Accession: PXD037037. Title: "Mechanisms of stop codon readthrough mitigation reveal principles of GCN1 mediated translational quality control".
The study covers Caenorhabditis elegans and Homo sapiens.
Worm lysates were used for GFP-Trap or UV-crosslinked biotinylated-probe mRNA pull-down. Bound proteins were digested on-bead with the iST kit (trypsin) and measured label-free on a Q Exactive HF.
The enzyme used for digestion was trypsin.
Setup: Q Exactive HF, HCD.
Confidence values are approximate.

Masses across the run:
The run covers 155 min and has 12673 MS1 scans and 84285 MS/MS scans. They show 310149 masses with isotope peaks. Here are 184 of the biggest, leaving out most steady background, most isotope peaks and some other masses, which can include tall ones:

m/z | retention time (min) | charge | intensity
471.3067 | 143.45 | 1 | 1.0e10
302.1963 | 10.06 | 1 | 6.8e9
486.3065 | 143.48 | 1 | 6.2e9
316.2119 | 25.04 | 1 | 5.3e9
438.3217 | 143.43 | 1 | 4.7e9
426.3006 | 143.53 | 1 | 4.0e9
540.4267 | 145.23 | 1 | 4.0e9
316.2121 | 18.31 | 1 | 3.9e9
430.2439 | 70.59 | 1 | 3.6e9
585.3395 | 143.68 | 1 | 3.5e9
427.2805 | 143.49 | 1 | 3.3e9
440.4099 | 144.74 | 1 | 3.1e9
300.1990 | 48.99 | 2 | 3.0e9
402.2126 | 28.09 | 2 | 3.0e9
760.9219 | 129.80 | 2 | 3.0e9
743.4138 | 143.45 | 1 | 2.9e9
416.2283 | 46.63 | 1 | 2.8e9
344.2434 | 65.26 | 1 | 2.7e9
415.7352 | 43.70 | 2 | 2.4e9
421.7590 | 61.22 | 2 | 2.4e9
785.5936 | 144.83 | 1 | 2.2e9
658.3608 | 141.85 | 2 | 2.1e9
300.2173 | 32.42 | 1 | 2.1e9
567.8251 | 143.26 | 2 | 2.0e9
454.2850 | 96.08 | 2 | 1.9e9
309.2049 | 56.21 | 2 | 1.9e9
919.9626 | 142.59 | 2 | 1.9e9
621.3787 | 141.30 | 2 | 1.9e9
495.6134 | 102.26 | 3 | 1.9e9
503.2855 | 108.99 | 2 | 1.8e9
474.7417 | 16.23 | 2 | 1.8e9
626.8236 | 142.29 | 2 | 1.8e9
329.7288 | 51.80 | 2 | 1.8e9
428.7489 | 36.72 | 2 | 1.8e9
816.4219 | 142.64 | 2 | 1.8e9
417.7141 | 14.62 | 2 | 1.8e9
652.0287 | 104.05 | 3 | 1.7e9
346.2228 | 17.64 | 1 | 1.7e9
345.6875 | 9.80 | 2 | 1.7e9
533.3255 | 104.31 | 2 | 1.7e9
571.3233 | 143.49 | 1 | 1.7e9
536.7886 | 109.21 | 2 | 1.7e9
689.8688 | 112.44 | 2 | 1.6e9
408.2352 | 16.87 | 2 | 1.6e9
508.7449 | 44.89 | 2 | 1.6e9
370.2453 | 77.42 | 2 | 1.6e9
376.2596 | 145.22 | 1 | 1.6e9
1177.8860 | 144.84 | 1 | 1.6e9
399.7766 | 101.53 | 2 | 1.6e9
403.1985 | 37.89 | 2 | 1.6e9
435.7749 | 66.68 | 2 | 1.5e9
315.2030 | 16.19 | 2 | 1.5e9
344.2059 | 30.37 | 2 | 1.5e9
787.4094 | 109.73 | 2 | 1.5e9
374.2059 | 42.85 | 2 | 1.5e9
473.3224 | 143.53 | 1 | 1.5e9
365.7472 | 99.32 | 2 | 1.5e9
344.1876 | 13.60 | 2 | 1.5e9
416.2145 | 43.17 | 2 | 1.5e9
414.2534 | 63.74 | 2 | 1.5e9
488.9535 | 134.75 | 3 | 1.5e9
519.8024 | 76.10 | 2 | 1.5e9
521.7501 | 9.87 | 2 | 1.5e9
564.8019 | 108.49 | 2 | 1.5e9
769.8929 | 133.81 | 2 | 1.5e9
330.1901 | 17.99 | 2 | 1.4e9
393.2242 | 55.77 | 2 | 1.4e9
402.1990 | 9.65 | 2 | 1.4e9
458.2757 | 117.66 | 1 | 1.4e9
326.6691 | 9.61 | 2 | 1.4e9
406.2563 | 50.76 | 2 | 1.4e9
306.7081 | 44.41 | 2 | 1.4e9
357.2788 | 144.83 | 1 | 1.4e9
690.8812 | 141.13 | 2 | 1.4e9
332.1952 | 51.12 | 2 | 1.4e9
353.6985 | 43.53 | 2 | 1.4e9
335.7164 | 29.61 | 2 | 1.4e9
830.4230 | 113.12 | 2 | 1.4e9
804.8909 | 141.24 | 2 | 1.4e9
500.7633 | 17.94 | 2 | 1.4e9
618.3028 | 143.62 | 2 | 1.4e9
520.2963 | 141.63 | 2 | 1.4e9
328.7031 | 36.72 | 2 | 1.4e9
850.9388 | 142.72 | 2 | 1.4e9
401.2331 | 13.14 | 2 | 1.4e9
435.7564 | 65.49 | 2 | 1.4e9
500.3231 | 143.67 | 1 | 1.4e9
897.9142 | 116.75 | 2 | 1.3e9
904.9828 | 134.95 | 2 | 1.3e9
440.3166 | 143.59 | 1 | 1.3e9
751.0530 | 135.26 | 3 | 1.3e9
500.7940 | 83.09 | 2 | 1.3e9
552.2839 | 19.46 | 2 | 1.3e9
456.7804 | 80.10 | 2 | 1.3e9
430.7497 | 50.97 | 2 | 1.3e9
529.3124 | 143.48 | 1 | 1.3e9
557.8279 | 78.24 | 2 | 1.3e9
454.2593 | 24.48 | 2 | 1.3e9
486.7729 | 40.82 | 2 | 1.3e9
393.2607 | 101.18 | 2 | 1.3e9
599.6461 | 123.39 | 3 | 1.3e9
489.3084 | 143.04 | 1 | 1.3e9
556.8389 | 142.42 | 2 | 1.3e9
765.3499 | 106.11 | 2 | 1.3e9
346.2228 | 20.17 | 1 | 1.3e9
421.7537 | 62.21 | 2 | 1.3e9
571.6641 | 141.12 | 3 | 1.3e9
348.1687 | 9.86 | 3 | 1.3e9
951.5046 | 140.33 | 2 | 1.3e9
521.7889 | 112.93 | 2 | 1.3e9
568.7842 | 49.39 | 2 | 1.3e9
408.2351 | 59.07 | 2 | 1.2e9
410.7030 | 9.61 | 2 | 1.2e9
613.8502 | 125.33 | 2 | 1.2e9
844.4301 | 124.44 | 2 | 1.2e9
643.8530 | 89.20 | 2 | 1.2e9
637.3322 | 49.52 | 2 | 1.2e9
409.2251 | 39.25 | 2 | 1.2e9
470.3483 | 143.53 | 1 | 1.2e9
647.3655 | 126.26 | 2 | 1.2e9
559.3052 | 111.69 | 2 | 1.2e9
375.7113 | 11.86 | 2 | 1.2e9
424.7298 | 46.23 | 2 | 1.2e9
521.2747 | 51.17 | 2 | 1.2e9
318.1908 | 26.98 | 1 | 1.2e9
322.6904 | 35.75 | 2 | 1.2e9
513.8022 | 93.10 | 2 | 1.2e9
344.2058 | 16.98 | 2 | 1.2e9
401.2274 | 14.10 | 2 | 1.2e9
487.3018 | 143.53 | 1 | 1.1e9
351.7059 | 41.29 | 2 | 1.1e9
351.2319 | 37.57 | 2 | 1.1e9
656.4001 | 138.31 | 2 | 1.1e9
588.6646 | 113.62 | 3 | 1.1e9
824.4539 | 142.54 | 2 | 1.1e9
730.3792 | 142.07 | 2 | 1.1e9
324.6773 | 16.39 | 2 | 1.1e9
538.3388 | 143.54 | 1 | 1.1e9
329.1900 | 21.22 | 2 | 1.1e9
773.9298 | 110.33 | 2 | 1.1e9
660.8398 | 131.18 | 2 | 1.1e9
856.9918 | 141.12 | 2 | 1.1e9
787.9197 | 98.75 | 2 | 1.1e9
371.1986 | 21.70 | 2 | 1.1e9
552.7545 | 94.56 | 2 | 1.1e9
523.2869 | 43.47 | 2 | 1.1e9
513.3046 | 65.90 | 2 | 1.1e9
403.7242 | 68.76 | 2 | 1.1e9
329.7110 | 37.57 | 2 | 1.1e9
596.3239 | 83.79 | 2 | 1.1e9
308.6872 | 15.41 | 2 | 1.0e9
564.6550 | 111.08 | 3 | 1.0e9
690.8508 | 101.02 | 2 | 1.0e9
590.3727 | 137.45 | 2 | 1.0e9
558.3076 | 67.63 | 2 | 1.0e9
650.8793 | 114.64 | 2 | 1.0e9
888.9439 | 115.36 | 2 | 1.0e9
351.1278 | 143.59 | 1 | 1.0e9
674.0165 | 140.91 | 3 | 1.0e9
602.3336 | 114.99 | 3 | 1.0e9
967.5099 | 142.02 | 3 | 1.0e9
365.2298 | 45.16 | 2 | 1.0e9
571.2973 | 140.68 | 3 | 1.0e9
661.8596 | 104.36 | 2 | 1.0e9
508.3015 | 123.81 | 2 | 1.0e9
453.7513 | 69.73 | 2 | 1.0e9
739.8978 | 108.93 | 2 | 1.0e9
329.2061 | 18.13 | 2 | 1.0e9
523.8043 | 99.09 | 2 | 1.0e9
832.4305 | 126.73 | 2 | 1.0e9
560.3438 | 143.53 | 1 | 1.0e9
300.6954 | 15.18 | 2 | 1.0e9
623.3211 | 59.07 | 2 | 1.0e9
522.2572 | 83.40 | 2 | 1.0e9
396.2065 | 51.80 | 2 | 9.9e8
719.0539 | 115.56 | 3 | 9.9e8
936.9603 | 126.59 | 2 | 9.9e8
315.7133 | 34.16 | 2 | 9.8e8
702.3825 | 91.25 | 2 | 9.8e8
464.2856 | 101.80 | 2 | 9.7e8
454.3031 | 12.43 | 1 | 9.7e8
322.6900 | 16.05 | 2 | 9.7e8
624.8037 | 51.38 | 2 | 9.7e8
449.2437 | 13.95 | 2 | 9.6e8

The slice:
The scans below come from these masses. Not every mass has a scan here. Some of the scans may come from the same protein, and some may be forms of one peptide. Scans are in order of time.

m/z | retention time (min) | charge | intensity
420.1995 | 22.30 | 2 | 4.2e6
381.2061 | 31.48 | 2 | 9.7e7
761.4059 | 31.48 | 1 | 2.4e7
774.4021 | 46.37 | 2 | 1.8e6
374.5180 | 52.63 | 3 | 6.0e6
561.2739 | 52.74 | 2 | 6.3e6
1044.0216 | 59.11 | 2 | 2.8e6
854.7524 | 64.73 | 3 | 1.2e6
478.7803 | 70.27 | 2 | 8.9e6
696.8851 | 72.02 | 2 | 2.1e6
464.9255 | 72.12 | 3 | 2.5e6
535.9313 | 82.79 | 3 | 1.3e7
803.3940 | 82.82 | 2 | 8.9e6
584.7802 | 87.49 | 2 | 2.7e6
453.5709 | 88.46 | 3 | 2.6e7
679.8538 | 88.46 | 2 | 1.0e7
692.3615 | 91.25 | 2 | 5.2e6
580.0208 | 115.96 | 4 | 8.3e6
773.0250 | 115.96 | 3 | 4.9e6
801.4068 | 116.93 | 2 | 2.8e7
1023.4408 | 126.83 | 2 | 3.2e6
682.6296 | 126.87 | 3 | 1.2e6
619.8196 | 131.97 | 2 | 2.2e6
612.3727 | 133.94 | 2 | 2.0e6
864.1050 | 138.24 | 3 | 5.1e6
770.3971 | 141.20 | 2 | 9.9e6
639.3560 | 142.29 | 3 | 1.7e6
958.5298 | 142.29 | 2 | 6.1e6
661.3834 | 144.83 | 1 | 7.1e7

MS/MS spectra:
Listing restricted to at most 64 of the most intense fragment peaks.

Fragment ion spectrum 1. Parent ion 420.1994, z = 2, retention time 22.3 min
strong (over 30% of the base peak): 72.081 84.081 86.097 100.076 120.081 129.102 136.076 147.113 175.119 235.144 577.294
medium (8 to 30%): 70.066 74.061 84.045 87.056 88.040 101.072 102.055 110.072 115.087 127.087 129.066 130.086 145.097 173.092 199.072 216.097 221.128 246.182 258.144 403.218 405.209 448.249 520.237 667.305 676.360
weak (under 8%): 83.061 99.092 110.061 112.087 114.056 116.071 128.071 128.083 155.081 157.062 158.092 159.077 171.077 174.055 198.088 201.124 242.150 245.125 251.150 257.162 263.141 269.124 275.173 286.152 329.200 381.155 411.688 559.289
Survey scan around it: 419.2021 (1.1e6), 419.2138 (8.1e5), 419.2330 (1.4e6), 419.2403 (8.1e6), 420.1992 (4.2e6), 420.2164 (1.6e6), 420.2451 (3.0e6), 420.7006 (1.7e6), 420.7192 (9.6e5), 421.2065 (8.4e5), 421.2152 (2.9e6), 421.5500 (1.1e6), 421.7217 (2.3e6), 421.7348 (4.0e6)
Suggested sequence: ATFDTER
Match probability: 95%
From: Acyl-coenzyme A oxidase (acox-1.6, Q93839)
What each peak is:
imm T	74.06
imm E-18	84.05
imm D	88.04
imm E	102.06
imm R-17	112.09
imm F	120.08
a2	145.10
b2-18	155.08
y1-17	158.09
b2	173.09
y1	175.12
y2-18	286.15
y3	405.21
p-17(2+)	411.69
y4	520.24
y5	667.31

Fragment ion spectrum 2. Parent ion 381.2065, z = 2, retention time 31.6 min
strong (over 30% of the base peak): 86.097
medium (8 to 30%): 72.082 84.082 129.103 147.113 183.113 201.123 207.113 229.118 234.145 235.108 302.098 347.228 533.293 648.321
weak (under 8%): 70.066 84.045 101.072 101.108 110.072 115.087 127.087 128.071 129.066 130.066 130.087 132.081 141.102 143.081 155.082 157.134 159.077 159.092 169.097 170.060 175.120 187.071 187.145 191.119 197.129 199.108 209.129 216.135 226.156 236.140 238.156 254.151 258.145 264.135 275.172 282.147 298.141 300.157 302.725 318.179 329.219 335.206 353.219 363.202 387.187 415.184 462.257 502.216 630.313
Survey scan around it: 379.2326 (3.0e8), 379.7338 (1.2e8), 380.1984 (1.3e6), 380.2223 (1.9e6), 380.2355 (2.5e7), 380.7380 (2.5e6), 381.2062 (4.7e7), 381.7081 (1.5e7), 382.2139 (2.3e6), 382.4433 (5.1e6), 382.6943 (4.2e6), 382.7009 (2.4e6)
Suggested sequence: LDADLSK
Match probability: 95%
From: Acyl carrier protein (ndab-2, Q20122)
What each peak is:
imm K-17	84.08
imm L/I	86.10
imm K	101.11
y1-18	129.10
y1-17	130.09
y1	147.11
int. DA-28	159.08
int. DA	187.07
a2	201.12
y2-18	216.14
b2	229.12
y2	234.15
y5-18(2+)	258.15
b3-18	282.15
b3	300.16
int. DAD	302.10
y3-18	329.22
y3	347.23
a4	387.19
b4	415.18
y4	462.26
y5	533.29
y6-18	630.31
y6	648.32

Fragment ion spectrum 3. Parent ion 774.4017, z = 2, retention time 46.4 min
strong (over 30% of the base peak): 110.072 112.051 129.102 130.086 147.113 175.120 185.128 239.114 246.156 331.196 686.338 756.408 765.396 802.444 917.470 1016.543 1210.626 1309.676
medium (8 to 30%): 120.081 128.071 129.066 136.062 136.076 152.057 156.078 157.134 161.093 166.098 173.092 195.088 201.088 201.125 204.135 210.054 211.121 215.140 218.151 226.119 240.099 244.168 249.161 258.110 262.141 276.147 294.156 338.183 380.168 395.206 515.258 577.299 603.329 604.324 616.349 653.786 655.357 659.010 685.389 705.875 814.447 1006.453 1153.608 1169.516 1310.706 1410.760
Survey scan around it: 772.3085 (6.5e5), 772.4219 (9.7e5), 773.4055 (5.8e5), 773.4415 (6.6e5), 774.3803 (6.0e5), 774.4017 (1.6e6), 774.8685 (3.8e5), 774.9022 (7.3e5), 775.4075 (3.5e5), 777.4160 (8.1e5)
Suggested sequence: HTVGHVDSVAGLEAR
Match probability: 99%
From: Adenine phosphoribosyltransferase (aprt-1, P91455)
What each peak is:
imm H	110.07
int. AG	129.07
int. EA-28	173.09
y1	175.12
int. GH	195.09
int. EA	201.09
int. TV	201.13
a2	211.12
b2	239.11
y2	246.16
int. VGH	294.16
b3	338.18
b4	395.21
y11(2+)	577.30
y6	616.35
y13(2+)	655.36
y14(2+)	705.88
p-18(2+)	765.40
y8	802.44
y9	917.47
y10	1016.54
y11	1153.61
y12	1210.63
y13	1309.68
y14	1410.76

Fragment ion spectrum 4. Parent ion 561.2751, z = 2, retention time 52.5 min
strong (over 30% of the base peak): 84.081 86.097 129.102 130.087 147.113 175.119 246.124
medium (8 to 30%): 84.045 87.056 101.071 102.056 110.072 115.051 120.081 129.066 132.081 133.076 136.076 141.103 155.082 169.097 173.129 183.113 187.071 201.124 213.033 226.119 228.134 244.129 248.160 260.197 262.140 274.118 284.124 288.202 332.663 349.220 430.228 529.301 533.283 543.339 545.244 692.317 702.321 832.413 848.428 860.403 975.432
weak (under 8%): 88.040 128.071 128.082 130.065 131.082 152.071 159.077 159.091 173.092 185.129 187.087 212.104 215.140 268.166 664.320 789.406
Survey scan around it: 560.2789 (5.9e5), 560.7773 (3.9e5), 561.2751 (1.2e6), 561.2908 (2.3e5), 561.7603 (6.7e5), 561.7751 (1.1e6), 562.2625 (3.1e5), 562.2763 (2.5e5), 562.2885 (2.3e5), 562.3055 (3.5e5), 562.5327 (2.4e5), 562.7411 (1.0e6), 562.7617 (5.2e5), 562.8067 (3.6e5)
Suggested sequence: SWDRFPADK
Match probability: 99%
From: Acyl carrier protein (ndab-2, Q20122)
What each peak is:
imm K-17	84.08
imm D	88.04
imm F	120.08
y1-18	129.10
y1-17	130.09
y1	147.11
imm W	159.09
y2-18	244.13
a2	246.12
y2	262.14
b2	274.12
int. PAD	284.12
y4	430.23
b4	545.24
a5	664.32
b5	692.32
a7	832.41
y7	848.43
b7	860.40
b8	975.43

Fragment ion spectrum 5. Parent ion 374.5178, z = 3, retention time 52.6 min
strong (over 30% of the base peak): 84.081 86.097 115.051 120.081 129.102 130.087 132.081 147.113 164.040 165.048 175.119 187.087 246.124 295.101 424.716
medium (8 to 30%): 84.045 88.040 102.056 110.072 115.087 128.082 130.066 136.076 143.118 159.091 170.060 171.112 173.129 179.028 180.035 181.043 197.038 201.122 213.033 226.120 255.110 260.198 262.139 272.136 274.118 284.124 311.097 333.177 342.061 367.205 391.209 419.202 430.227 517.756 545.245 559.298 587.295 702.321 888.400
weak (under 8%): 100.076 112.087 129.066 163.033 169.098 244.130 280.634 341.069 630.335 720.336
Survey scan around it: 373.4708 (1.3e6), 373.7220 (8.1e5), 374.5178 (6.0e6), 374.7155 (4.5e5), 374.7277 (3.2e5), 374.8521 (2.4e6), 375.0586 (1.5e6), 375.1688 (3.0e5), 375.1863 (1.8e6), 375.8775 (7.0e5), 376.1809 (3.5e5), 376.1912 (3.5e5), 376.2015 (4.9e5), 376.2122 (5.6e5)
Same neutral mass as scan 4, in a different charge state and at about the same time. Shared peaks include scan 4's b2, b4, y1, y2 and y4.
Suggested sequence: SWDRFPADK
Match probability: 99%
From: Acyl carrier protein (ndab-2, Q20122)
What each peak is:
imm K-17	84.08
imm D	88.04
imm R-17	112.09
imm F	120.08
y1-18	129.10
y1-17	130.09
y1	147.11
imm W	159.09
y2-18	244.13
a2	246.12
y2	262.14
b2	274.12
int. PAD	284.12
y3	333.18
y6(2+)	367.21
int. DRF	419.20
y7(2+)	424.72
y4	430.23
y8(2+)	517.76
b4	545.25

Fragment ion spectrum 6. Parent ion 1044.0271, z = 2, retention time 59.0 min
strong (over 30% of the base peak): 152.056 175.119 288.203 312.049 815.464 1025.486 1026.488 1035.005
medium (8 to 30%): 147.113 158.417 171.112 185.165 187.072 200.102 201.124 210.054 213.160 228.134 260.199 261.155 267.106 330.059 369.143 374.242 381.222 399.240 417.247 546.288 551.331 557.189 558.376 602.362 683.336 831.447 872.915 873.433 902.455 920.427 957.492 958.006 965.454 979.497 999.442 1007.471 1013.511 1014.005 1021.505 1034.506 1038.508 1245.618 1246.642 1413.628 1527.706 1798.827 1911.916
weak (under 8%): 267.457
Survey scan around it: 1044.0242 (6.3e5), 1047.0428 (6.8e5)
Suggested sequence: none found

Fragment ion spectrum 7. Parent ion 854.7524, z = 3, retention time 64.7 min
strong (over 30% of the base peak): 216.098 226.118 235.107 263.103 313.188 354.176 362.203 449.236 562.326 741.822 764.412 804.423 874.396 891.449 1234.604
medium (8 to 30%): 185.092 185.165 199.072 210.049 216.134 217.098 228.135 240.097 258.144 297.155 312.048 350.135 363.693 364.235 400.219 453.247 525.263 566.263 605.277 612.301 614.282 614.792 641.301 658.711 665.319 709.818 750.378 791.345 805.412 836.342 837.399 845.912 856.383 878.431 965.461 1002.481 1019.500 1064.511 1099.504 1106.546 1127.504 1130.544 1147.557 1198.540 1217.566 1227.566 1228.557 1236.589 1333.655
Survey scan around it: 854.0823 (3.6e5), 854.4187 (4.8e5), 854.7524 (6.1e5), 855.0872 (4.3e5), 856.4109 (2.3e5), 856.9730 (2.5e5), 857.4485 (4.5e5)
Suggested sequence: FDSPSKPDPQQVSQQSNQLSSQK picked at isotope +2
Match probability: 99%
From: Sodium-dependent transporter snf-5 (snf-5, G5EBM5)
What each peak is:
int. SP	185.09
int. SQ	216.10
int. SK	216.13
int. PQ	226.12
int. QV	228.14
a2	235.11
y2-17	258.14
b2	263.10
int. PSK	313.19
b3	350.14
int. PQQ	354.18
y3	362.20
int. SPSK	400.22
y4	449.24
int. PQQV	453.25
int. PSKPD	525.26
y5	562.33
b11-18(2+)	605.28
b11(2+)	614.28
y7	804.42
b8-18	856.38
b8	874.40
y8	891.45
y9-17	1002.48
y9	1019.50
b10	1099.50
y10-17	1130.54
y10	1147.56
y11-17	1217.57
b11	1227.57
y11	1234.60
y12	1333.66

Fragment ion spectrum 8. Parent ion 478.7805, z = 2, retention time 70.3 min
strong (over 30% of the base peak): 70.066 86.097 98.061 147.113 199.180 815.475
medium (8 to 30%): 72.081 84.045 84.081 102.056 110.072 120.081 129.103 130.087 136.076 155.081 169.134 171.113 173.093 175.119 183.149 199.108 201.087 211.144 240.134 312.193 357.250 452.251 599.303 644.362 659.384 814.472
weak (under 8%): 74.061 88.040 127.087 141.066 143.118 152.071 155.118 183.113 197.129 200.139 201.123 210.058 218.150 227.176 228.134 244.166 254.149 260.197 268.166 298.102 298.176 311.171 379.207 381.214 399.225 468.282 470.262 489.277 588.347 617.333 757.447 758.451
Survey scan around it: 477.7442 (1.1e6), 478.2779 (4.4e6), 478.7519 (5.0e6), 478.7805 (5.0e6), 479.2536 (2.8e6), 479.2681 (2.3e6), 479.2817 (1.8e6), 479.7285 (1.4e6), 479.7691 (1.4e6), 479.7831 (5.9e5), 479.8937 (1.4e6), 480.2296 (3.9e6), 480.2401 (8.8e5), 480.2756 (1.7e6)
Suggested sequence: LSPATPSRK
Match probability: 20%
Lower-ranked matches: IAP[+15.9949]ADGKIR (5%)
What each peak is for the leading candidate:
imm P	70.07
imm T	74.06
imm K-17	84.08
imm L/I	86.10
y1-18	129.10
y1-17	130.09
y1	147.11
b2-18	183.11
b2	201.12
b3	298.18
b5-18	452.25
b5	470.26
y5	588.35
y6	659.38

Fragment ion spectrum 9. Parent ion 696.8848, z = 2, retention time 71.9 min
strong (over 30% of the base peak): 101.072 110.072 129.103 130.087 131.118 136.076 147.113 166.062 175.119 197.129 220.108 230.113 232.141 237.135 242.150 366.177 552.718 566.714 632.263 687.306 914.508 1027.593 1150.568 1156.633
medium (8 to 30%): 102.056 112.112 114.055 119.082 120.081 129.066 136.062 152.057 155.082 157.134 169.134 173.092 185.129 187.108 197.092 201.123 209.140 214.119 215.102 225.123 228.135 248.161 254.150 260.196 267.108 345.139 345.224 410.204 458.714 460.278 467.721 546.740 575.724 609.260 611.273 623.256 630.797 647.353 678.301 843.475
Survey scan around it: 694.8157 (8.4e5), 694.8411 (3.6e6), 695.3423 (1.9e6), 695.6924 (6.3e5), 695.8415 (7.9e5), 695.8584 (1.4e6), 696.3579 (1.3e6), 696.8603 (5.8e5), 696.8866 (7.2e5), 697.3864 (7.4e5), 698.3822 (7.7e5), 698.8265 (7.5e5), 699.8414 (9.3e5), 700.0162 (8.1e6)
Suggested sequence: VHELAQIQEGLR
Match probability: 99%
From: AIP3 domain-containing protein (C14F11.4, B3WFT8)
What each peak is:
imm Q	101.07
imm E	102.06
imm H	110.07
y1	175.12
a2	209.14
b2	237.14
y3	345.22
b3	366.18
y11(2+)	647.35
y7	843.48
y8	914.51
y9	1027.59
y10	1156.63

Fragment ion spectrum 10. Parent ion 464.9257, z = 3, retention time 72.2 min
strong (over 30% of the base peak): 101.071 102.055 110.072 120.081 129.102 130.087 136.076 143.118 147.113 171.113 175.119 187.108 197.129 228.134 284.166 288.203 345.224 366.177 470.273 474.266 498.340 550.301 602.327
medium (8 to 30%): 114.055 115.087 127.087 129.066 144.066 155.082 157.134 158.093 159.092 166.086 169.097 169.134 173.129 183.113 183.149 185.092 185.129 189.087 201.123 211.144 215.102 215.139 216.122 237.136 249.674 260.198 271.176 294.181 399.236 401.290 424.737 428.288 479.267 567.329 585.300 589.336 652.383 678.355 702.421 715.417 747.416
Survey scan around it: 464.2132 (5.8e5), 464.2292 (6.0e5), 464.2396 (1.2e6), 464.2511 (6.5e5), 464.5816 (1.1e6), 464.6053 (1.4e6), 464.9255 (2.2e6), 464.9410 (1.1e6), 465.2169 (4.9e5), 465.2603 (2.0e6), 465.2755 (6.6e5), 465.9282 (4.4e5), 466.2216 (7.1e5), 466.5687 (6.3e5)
The same neutral mass as scan 9, in a different charge state and at about the same time. Recurring here: that scan's b2, b3, y1 and y3.
Suggested sequence: VHELAQIQEGLR
Match probability: 99%
From: AIP3 domain-containing protein (C14F11.4, B3WFT8)
What each peak is:
imm Q	101.07
imm E	102.06
imm H	110.07
y1-17	158.09
y1	175.12
b2	237.14
y2-17	271.18
y2	288.20
y3	345.22
b3	366.18
y4	474.27
b4	479.27
b5	550.30
y5-17	585.30
y5	602.33
b6	678.36
y6	715.42
Probable co-eluting peptide: IREAPPTEPLLR (3+), giving b3 399.24, y3 401.29, b4 470.27, y4 498.34, b5 567.33

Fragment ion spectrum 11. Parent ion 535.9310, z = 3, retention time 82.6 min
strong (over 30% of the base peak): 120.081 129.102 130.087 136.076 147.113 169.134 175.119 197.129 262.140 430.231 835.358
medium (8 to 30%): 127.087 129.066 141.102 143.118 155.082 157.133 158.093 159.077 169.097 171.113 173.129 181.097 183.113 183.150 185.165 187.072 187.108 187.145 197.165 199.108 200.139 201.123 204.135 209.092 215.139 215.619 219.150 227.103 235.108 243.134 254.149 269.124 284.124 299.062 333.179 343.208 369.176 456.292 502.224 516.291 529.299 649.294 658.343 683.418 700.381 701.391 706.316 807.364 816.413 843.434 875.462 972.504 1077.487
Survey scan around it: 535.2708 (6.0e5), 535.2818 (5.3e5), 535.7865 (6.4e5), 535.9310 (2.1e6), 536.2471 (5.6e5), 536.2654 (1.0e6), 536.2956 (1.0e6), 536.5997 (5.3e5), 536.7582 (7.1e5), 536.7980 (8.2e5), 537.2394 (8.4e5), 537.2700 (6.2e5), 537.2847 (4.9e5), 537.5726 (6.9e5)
Suggested sequence: ERDTFGELEVPADK
Match probability: 99%
From: Probable fumarate hydratase, mitochondrial (fum-1, O17214)
What each peak is:
imm F	120.08
y1-18	129.10
y1-17	130.09
y1	147.11
y4(2+)	215.62
y2	262.14
b2-17	269.12
int. PAD	284.12
y3	333.18
y4	430.23
b4	502.22
y5	529.30
b5	649.29
y6	658.34
b6	706.32
a7	807.36
b7	835.36
b9	1077.49

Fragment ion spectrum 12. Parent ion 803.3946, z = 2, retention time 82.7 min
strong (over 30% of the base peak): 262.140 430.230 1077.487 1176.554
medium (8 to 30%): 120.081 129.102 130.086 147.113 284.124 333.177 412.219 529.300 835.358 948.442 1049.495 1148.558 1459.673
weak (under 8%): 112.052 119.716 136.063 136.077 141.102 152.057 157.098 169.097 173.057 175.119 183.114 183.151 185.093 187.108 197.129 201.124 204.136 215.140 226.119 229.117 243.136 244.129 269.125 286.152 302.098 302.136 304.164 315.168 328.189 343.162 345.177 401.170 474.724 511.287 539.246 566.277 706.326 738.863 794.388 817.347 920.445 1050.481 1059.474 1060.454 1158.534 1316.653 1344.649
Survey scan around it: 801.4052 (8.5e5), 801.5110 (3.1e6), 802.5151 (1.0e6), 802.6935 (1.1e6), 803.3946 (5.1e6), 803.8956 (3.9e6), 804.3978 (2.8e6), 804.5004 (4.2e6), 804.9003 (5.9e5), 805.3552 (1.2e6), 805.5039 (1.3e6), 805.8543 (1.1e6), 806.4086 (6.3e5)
Same neutral mass as scan 11, in a different charge state and at about the same time. Shared peaks include that scan's b7, b9, y1, y2, y3, y4 and y5.
Suggested sequence: ERDTFGELEVPADK
Match probability: 99%
From: Probable fumarate hydratase, mitochondrial (fum-1, O17214)
What each peak is:
imm F	120.08
y1-18	129.10
y1-17	130.09
int. PA-28	141.10
y1	147.11
int. PA	169.10
int. VP	197.13
int. EV-28	201.12
int. EL-28	215.14
int. EV	229.12
int. EL	243.14
y2-18	244.13
y2	262.14
b2-17	269.13
int. PAD	284.12
b2	286.15
y3-18	315.17
y3	333.18
y4-18	412.22
y4	430.23
b8(2+)	474.72
y5-18	511.29
y5	529.30
b9(2+)	539.25
p-18(2+)	794.39
b7-18	817.35
b7	835.36
a8	920.45
b8	948.44
a9	1049.50
b9-18	1059.47
b9-17	1060.45
b9	1077.49
a10	1148.56
b10-18	1158.53
b10	1176.55
a12	1316.65
b12	1344.65
b13	1459.67

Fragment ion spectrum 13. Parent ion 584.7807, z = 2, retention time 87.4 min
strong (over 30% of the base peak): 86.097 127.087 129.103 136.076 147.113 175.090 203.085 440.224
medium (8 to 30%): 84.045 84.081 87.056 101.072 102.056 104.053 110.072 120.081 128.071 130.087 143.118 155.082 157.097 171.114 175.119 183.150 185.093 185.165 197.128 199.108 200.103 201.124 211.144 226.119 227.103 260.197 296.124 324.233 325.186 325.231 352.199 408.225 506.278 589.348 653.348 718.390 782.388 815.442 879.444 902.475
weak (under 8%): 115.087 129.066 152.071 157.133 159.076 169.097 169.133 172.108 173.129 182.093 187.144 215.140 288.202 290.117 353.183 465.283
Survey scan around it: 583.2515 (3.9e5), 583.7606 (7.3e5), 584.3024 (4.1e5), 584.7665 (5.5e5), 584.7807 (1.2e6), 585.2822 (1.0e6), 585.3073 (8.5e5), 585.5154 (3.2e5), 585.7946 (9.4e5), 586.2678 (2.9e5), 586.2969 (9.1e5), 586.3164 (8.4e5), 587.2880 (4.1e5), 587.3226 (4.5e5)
Suggested sequence: AMSPEFAM[+15.9949]LR
Match probability: 99%
From: Membrane magnesium transporter (emc-5, E1B6R8)
What each peak is:
imm E-18	84.05
imm L/I	86.10
imm E	102.06
imm M	104.05
imm F	120.08
a2	175.09
y1	175.12
b2	203.09
y2	288.20
b3	290.12
y7-64(2+)	408.23
y7(2+)	440.22
y4	506.28
y5-64	589.35
y5	653.35
y6-64	718.39
y6	782.39
y7-64	815.44
y7	879.44
y8-64	902.48

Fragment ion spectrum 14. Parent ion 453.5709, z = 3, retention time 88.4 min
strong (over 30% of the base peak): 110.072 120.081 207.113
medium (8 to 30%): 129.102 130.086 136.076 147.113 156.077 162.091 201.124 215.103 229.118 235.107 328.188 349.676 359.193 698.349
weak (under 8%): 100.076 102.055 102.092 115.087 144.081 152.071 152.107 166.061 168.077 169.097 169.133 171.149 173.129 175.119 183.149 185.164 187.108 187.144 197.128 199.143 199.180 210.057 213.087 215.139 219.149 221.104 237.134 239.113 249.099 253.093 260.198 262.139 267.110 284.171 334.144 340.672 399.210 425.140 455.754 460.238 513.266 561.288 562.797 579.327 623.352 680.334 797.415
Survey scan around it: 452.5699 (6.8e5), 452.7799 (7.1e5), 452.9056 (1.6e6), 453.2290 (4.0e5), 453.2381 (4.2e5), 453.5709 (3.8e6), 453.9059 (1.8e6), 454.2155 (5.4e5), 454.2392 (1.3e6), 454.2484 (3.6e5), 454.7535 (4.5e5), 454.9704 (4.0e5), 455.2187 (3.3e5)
Suggested sequence: SFVDLVHTTPDK
Match probability: 99%
From: Altered inheritance of mitochondria protein 36, mitochondrial (C30H6.9, Q9XVR5)
What each peak is:
imm H	110.07
imm F	120.08
y1-18	129.10
y1-17	130.09
y1	147.11
int. VD-28	187.11
int. DL-28	201.12
a2	207.11
int. PD	213.09
int. VD	215.10
int. HT-18	221.10
int. DL	229.12
b2	235.11
int. VH	237.13
int. HT	239.11
y2	262.14
int. VDL	328.19
y6-18(2+)	340.67
y6(2+)	349.68
y3	359.19
y7(2+)	399.21
y8(2+)	455.75
y4	460.24
y9(2+)	513.27
y5	561.29
y10(2+)	562.80
y6-18	680.33
y6	698.35
y7	797.42

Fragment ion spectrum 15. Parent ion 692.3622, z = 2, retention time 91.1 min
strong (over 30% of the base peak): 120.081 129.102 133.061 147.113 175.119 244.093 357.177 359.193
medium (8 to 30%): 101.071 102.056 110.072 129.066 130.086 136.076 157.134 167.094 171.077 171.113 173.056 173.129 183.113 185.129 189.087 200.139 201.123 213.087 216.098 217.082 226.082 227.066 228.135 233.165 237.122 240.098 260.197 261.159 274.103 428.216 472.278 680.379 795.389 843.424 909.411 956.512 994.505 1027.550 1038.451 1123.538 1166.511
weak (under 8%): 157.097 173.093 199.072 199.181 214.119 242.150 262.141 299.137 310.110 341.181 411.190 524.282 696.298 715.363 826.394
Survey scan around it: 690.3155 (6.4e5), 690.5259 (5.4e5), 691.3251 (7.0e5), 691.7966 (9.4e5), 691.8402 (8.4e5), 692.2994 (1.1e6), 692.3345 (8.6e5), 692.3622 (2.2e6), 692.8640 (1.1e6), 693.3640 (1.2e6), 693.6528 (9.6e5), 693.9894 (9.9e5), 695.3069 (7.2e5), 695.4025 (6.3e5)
Suggested sequence: DQLALQDQLPDK
Match probability: 99%
From: Sodium-dependent transporter snf-5 (snf-5, G5EBM5)
What each peak is:
imm Q	101.07
y1-18	129.10
y1-17	130.09
y1	147.11
a2	216.10
b2-18	226.08
b2-17	227.07
b2	244.09
y2	262.14
y3-18	341.18
b3	357.18
y3	359.19
b4-17	411.19
b4	428.22
y4	472.28
y6	715.36
y7-17	826.39
y7	843.42
y8	956.51
y9	1027.55

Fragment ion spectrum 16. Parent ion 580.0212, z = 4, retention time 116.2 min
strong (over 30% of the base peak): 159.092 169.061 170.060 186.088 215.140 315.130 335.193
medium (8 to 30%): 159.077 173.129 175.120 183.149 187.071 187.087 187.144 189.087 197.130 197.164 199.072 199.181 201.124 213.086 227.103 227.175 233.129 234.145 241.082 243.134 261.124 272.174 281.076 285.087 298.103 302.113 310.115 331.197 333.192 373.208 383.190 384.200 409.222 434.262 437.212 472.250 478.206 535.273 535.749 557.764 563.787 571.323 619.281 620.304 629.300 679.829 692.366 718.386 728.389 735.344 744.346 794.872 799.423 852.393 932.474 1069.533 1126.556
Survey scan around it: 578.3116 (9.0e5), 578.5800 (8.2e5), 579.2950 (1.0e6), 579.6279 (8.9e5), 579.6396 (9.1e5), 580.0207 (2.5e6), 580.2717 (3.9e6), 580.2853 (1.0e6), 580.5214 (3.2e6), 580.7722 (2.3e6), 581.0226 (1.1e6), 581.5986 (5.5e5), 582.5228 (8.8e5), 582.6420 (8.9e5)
Suggested sequence: GQELWDTETMGHDVFHVTSK
Match probability: 99%
From: Uncharacterized protein T09A5.5 (T09A5.5, P45965)
What each peak is:
y3-18(2+)	159.09
b2-17	169.06
int. VT-28	173.13
b2	186.09
int. TS	189.09
int. VT	201.12
int. EL-28	215.14
y2	234.15
int. EL	243.13
b3-17	298.10
int. WD	302.11
int. GHD	310.12
b3	315.13
y3	335.19
int. VFH	384.20
y4	434.26
y9(2+)	535.27
y10(2+)	563.79
y5	571.32
y11-18(2+)	620.30
y11(2+)	629.30
y12(2+)	679.83
y6	718.39
y13-18(2+)	735.34
y13(2+)	744.35
y14(2+)	794.87
y15(2+)	852.39
y8	932.47
y9	1069.53
y10	1126.56

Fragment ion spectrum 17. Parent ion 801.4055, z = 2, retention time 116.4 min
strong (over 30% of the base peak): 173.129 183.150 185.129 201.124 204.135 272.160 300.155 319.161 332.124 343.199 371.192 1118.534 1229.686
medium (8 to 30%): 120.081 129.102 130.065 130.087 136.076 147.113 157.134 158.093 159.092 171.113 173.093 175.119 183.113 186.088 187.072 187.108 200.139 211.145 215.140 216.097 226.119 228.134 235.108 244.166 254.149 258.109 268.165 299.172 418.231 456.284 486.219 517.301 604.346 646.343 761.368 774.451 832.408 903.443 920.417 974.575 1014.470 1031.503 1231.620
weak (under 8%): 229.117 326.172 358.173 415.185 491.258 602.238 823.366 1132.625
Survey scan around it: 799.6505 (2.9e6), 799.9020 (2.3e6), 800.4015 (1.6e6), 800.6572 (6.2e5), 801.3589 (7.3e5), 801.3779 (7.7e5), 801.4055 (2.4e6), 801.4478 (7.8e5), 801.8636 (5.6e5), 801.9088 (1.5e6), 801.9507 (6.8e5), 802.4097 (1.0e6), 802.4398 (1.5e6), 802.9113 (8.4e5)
Suggested sequence: LADAISQAADEVVDGK
Match probability: 99%
From: Probable fumarate hydratase, mitochondrial (fum-1, O17214)
What each peak is:
y1-18	129.10
y1-17	130.09
y1	147.11
a2	157.13
int. IS-28	173.13
int. IS-18	183.11
b2	185.13
int. AD	187.07
y2-17	187.11
int. IS	201.12
y2	204.14
int. SQ	216.10
int. EV	229.12
int. ADA	258.11
a3	272.16
b3	300.16
y3	319.16
a4	343.20
int. SQAA	358.17
b4	371.19
int. ADEV	415.19
y4	418.23
y5	517.30
y6	646.34
y7	761.37
y8	832.41
y9	903.44
y10-17	1014.47
y10	1031.50
y11	1118.53
y12	1231.62

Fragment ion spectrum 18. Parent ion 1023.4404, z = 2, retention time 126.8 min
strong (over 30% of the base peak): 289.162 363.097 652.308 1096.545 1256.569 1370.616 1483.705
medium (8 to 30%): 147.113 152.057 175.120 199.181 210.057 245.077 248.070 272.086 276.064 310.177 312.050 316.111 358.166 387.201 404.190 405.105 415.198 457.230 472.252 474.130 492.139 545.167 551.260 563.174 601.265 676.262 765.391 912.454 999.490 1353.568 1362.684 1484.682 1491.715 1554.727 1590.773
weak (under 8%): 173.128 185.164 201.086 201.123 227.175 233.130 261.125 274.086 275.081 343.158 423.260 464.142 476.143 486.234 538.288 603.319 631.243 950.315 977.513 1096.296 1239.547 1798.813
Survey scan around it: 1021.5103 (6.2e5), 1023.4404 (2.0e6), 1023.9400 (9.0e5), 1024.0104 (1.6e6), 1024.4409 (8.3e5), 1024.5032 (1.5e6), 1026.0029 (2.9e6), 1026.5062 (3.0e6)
Suggested sequence: SC[+57.0215]DEALNC[+57.0215]PSFITFDNR
Match probability: 99%
From: Membrane magnesium transporter (emc-5, E1B6R8)
What each peak is:
y1	175.12
int. EA	201.09
b2	248.07
int. NC[+57.0215]	275.08
int. C[+57.0215]D	276.06
y2	289.16
b3	363.10
y3	404.19
int. C[+57.0215]DE	405.11
a4	464.14
b4-18	474.13
int. C[+57.0215]DEA	476.14
b4	492.14
b5-18	545.17
y4	551.26
b5	563.17
y5	652.31
b6	676.26
y6	765.39
y7	912.45
y8	999.49
y9	1096.55
y10-17	1239.55
y10	1256.57
y11-17	1353.57
y11	1370.62
y12	1483.71
y13	1554.73
y15	1798.81
Probable co-eluting peptide: DEIVVEGNDVQFVSQAAAR (2+), giving b2 245.08, b4 457.23, y6 603.32, y9 977.51, y13 1362.68, y14 1491.72

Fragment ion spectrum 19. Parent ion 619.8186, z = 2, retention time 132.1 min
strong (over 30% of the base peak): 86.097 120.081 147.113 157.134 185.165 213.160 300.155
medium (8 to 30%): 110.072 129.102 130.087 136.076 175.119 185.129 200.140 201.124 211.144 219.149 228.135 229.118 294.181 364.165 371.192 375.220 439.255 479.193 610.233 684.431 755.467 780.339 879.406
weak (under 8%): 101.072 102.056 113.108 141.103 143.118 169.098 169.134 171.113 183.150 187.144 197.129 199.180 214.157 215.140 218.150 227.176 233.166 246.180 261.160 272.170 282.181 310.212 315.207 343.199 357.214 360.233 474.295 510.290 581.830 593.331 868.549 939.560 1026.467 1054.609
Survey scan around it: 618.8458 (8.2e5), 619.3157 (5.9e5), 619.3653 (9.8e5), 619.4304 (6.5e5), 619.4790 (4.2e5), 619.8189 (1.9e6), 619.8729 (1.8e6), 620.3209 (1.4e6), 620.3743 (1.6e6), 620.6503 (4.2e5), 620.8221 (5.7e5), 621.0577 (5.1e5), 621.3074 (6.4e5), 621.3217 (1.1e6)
Suggested sequence: VLFVGLMDC[+57.0215]GK
Match probability: 99%
From: ADP-ribosylation factor-related protein 1 (CELE_R186.3, Q22013)
What each peak is:
imm L/I	86.10
imm F	120.08
y1-18	129.10
y1-17	130.09
int. GL-28	143.12
y1	147.11
int. GL	171.11
a2	185.17
b2	213.16
int. LF-28	233.17
int. LF	261.16
y3	364.17
y4	479.19
y5	610.23
y7	780.34
y8	879.41
y9	1026.47

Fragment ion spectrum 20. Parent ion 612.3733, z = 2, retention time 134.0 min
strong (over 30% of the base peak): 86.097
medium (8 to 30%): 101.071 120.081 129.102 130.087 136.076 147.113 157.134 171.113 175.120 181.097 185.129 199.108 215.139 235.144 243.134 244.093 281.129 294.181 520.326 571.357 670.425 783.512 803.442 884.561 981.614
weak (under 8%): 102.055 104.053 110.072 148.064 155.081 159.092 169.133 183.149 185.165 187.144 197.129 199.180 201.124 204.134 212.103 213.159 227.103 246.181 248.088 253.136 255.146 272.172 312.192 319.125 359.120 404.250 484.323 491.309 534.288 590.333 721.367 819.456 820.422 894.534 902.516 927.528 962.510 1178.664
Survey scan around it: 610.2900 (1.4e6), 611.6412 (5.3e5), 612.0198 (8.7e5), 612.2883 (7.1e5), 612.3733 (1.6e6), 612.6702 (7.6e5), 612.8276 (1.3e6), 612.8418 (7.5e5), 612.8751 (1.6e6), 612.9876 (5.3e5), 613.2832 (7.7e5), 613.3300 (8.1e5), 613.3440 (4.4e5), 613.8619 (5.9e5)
Suggested sequence: LEPTIVSLVPR
Match probability: 99%
From: Long-chain-fatty-acid--CoA ligase (acs-3, O44560)
What each peak is:
imm L/I	86.10
imm E	102.06
int. VP-28	169.13
int. PT-28	171.11
y1	175.12
int. PT-18	181.10
int. IV-28	185.17
int. VP	197.13
int. PT	199.11
int. SL	201.12
int. IV	213.16
a2	215.14
int. EP	227.10
b2	243.13
y2-17	255.15
y2	272.17
a3	312.19
y4	484.32
y9(2+)	491.31
y5	571.36
y6	670.43
y7	783.51
y8	884.56
y9	981.61

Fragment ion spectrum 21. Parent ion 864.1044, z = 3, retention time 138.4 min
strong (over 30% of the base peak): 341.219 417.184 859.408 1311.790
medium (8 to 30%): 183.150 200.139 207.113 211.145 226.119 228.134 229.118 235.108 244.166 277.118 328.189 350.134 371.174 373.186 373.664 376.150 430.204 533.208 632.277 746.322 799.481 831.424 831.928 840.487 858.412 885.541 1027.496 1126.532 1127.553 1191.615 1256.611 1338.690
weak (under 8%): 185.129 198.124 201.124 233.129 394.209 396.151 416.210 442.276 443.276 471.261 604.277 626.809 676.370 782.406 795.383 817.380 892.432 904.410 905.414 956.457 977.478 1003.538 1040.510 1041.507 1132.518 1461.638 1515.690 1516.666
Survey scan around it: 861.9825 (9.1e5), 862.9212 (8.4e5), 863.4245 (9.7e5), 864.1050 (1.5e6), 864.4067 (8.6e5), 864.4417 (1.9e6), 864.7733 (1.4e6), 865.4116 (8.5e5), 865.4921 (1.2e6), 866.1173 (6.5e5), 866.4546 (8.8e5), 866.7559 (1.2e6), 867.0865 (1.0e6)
Suggested sequence: [+42.0106]-SEHHVNIPAPQFSTYATVIDPPK
Match probability: 99%
From: Ras-related protein Rab-33 (rab-33, Q20365)
What each peak is:
y2	244.17
y3	341.22
int. PQF	373.19
b6(2+)	373.66
int. PAPQ	394.21
b3	396.15
b7(2+)	430.20
b4	533.21
b11(2+)	626.81
b5	632.28
b6	746.32
y14(2+)	782.41
y8	840.49
b7	859.41
b8	956.46
y9	1003.54
b9	1027.50
y11	1191.62
y12	1338.69

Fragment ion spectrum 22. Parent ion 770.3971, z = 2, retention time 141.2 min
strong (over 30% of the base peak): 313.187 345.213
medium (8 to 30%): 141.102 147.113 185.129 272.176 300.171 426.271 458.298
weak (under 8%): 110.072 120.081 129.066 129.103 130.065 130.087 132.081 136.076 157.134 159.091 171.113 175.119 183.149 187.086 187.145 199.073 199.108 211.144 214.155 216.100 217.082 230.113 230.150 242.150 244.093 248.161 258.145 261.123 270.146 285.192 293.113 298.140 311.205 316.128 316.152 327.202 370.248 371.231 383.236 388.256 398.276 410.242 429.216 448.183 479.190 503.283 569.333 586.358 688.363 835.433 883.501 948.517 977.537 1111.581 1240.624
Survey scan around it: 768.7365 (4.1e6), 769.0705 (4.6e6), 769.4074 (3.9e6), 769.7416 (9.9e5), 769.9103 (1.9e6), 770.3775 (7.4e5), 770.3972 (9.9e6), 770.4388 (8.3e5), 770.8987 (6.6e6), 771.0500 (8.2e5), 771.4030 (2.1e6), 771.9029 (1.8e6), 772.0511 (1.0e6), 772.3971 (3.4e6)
Suggested sequence: IWEYIFGQDQLK
Match probability: 99%
From: Actin (arp-1, Q9NA98)
What each peak is:
imm F	120.08
y1-18	129.10
y1-17	130.09
imm Y	136.08
y1	147.11
imm W	159.09
a2	272.18
b2	300.17
y3-18	370.25
y3-17	371.23
y3	388.26
b3	429.22
y4	503.28
y6	688.36
y7	835.43
y8	948.52
y9	1111.58
y10	1240.62

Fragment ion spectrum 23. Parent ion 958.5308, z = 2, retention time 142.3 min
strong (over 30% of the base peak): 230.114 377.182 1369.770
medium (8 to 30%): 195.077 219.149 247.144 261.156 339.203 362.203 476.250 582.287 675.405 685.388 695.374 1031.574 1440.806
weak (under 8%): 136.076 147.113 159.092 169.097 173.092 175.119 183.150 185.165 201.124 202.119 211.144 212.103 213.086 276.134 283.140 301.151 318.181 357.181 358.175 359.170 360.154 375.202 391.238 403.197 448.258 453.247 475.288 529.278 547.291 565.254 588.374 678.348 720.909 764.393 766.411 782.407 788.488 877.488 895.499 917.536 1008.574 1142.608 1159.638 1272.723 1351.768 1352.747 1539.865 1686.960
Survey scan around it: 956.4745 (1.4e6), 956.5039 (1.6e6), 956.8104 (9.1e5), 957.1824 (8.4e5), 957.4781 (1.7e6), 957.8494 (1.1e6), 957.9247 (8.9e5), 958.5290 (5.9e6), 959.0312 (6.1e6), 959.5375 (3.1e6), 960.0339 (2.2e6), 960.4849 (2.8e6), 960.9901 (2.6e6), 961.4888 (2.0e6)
Suggested sequence: TQFVAPLQNEISLLTNK
Match probability: 99%
From: AIP3 domain-containing protein (C14F11.4, B3WFT8)
What each peak is:
y1	147.11
int. AP	169.10
int. PL-28	183.15
int. IS	201.12
a2	202.12
int. PL	211.14
b2-18	212.10
b2-17	213.09
int. FV-28	219.15
b2	230.11
int. FV	247.14
y2	261.16
int. QF	276.13
int. FVA	318.18
int. PLQ	339.20
b3-18	359.17
b3-17	360.15
y3	362.20
int. QFV	375.20
b3	377.18
a4	448.26
int. PLQN	453.25
y4	475.29
b4	476.25
b5-18	529.28
b5	547.29
int. PLQNE	582.29
y5	588.37
y6	675.41
y12(2+)	685.39
int. PLQNEI	695.37
y13(2+)	720.91
y7	788.49
y8	917.54
y9	1031.57
y10-17	1142.61
y10	1159.64
y11	1272.72
y12-18	1351.77
y12-17	1352.75
y12	1369.77
y13	1440.81
y14	1539.87

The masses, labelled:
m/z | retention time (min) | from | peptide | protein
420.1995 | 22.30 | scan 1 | ATFDTER | acox-1.6
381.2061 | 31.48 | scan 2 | LDADLSK | ndab-2
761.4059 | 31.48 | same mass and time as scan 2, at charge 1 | LDADLSK | ndab-2
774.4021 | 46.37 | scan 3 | HTVGHVDSVAGLEAR | aprt-1
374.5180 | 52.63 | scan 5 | SWDRFPADK | ndab-2
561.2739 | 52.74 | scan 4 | SWDRFPADK | ndab-2
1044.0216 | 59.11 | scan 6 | not assigned | -
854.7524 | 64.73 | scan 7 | FDSPSKPDPQQVSQQSNQLSSQK picked at isotope +2 | snf-5
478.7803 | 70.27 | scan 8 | LSPATPSRK (only a guess) | -
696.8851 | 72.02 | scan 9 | VHELAQIQEGLR | C14F11.4
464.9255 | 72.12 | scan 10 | VHELAQIQEGLR | C14F11.4
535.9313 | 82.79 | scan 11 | ERDTFGELEVPADK | fum-1
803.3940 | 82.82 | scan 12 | ERDTFGELEVPADK | fum-1
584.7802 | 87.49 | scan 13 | AMSPEFAM[+15.9949]LR | emc-5
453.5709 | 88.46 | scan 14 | SFVDLVHTTPDK | C30H6.9
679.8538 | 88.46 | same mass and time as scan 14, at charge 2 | SFVDLVHTTPDK | C30H6.9
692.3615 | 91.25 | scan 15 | DQLALQDQLPDK | snf-5
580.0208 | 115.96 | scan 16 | GQELWDTETMGHDVFHVTSK | T09A5.5
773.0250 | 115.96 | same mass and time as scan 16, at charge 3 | GQELWDTETMGHDVFHVTSK | T09A5.5
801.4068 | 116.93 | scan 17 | LADAISQAADEVVDGK | fum-1
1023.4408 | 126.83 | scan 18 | SC[+57.0215]DEALNC[+57.0215]PSFITFDNR | emc-5
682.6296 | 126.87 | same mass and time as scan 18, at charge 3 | SC[+57.0215]DEALNC[+57.0215]PSFITFDNR | emc-5
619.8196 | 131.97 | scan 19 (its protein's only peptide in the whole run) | VLFVGLMDC[+57.0215]GK | ADP-ribosylation factor-related protein 1 (Q22013) (rests on one peptide)
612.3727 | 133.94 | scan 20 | LEPTIVSLVPR | acs-3
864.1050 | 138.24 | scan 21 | [+42.0106]-SEHHVNIPAPQFSTYATVIDPPK | rab-33
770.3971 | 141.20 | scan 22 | IWEYIFGQDQLK | arp-1
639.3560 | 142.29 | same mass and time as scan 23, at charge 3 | TQFVAPLQNEISLLTNK | C14F11.4
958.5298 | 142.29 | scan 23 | TQFVAPLQNEISLLTNK | C14F11.4
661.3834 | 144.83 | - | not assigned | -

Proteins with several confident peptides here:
- Scans 2, 4 and 5: 2 peptides of Acyl carrier protein (ndab-2, Q20122). These scans cover residues 75-83 and 89-95 of its 145 residues.
- Scans 7 and 15: 2 peptides of Sodium-dependent transporter snf-5 (snf-5, G5EBM5). These scans cover residues 20-42 and 674-685 of its 728 residues.
- Scans 9, 10 and 23: 2 peptides of AIP3 domain-containing protein (C14F11.4, B3WFT8). These scans cover residues 123-151 of its 384 residues.
- Scans 11, 12 and 17: 2 peptides of Probable fumarate hydratase, mitochondrial (fum-1, O17214). These scans cover residues 44-57 and 107-122 of its 501 residues.
- Scans 13 and 18: 2 peptides of Membrane magnesium transporter (emc-5, E1B6R8). These scans cover residues 79-95 and 98-107 of its 144 residues.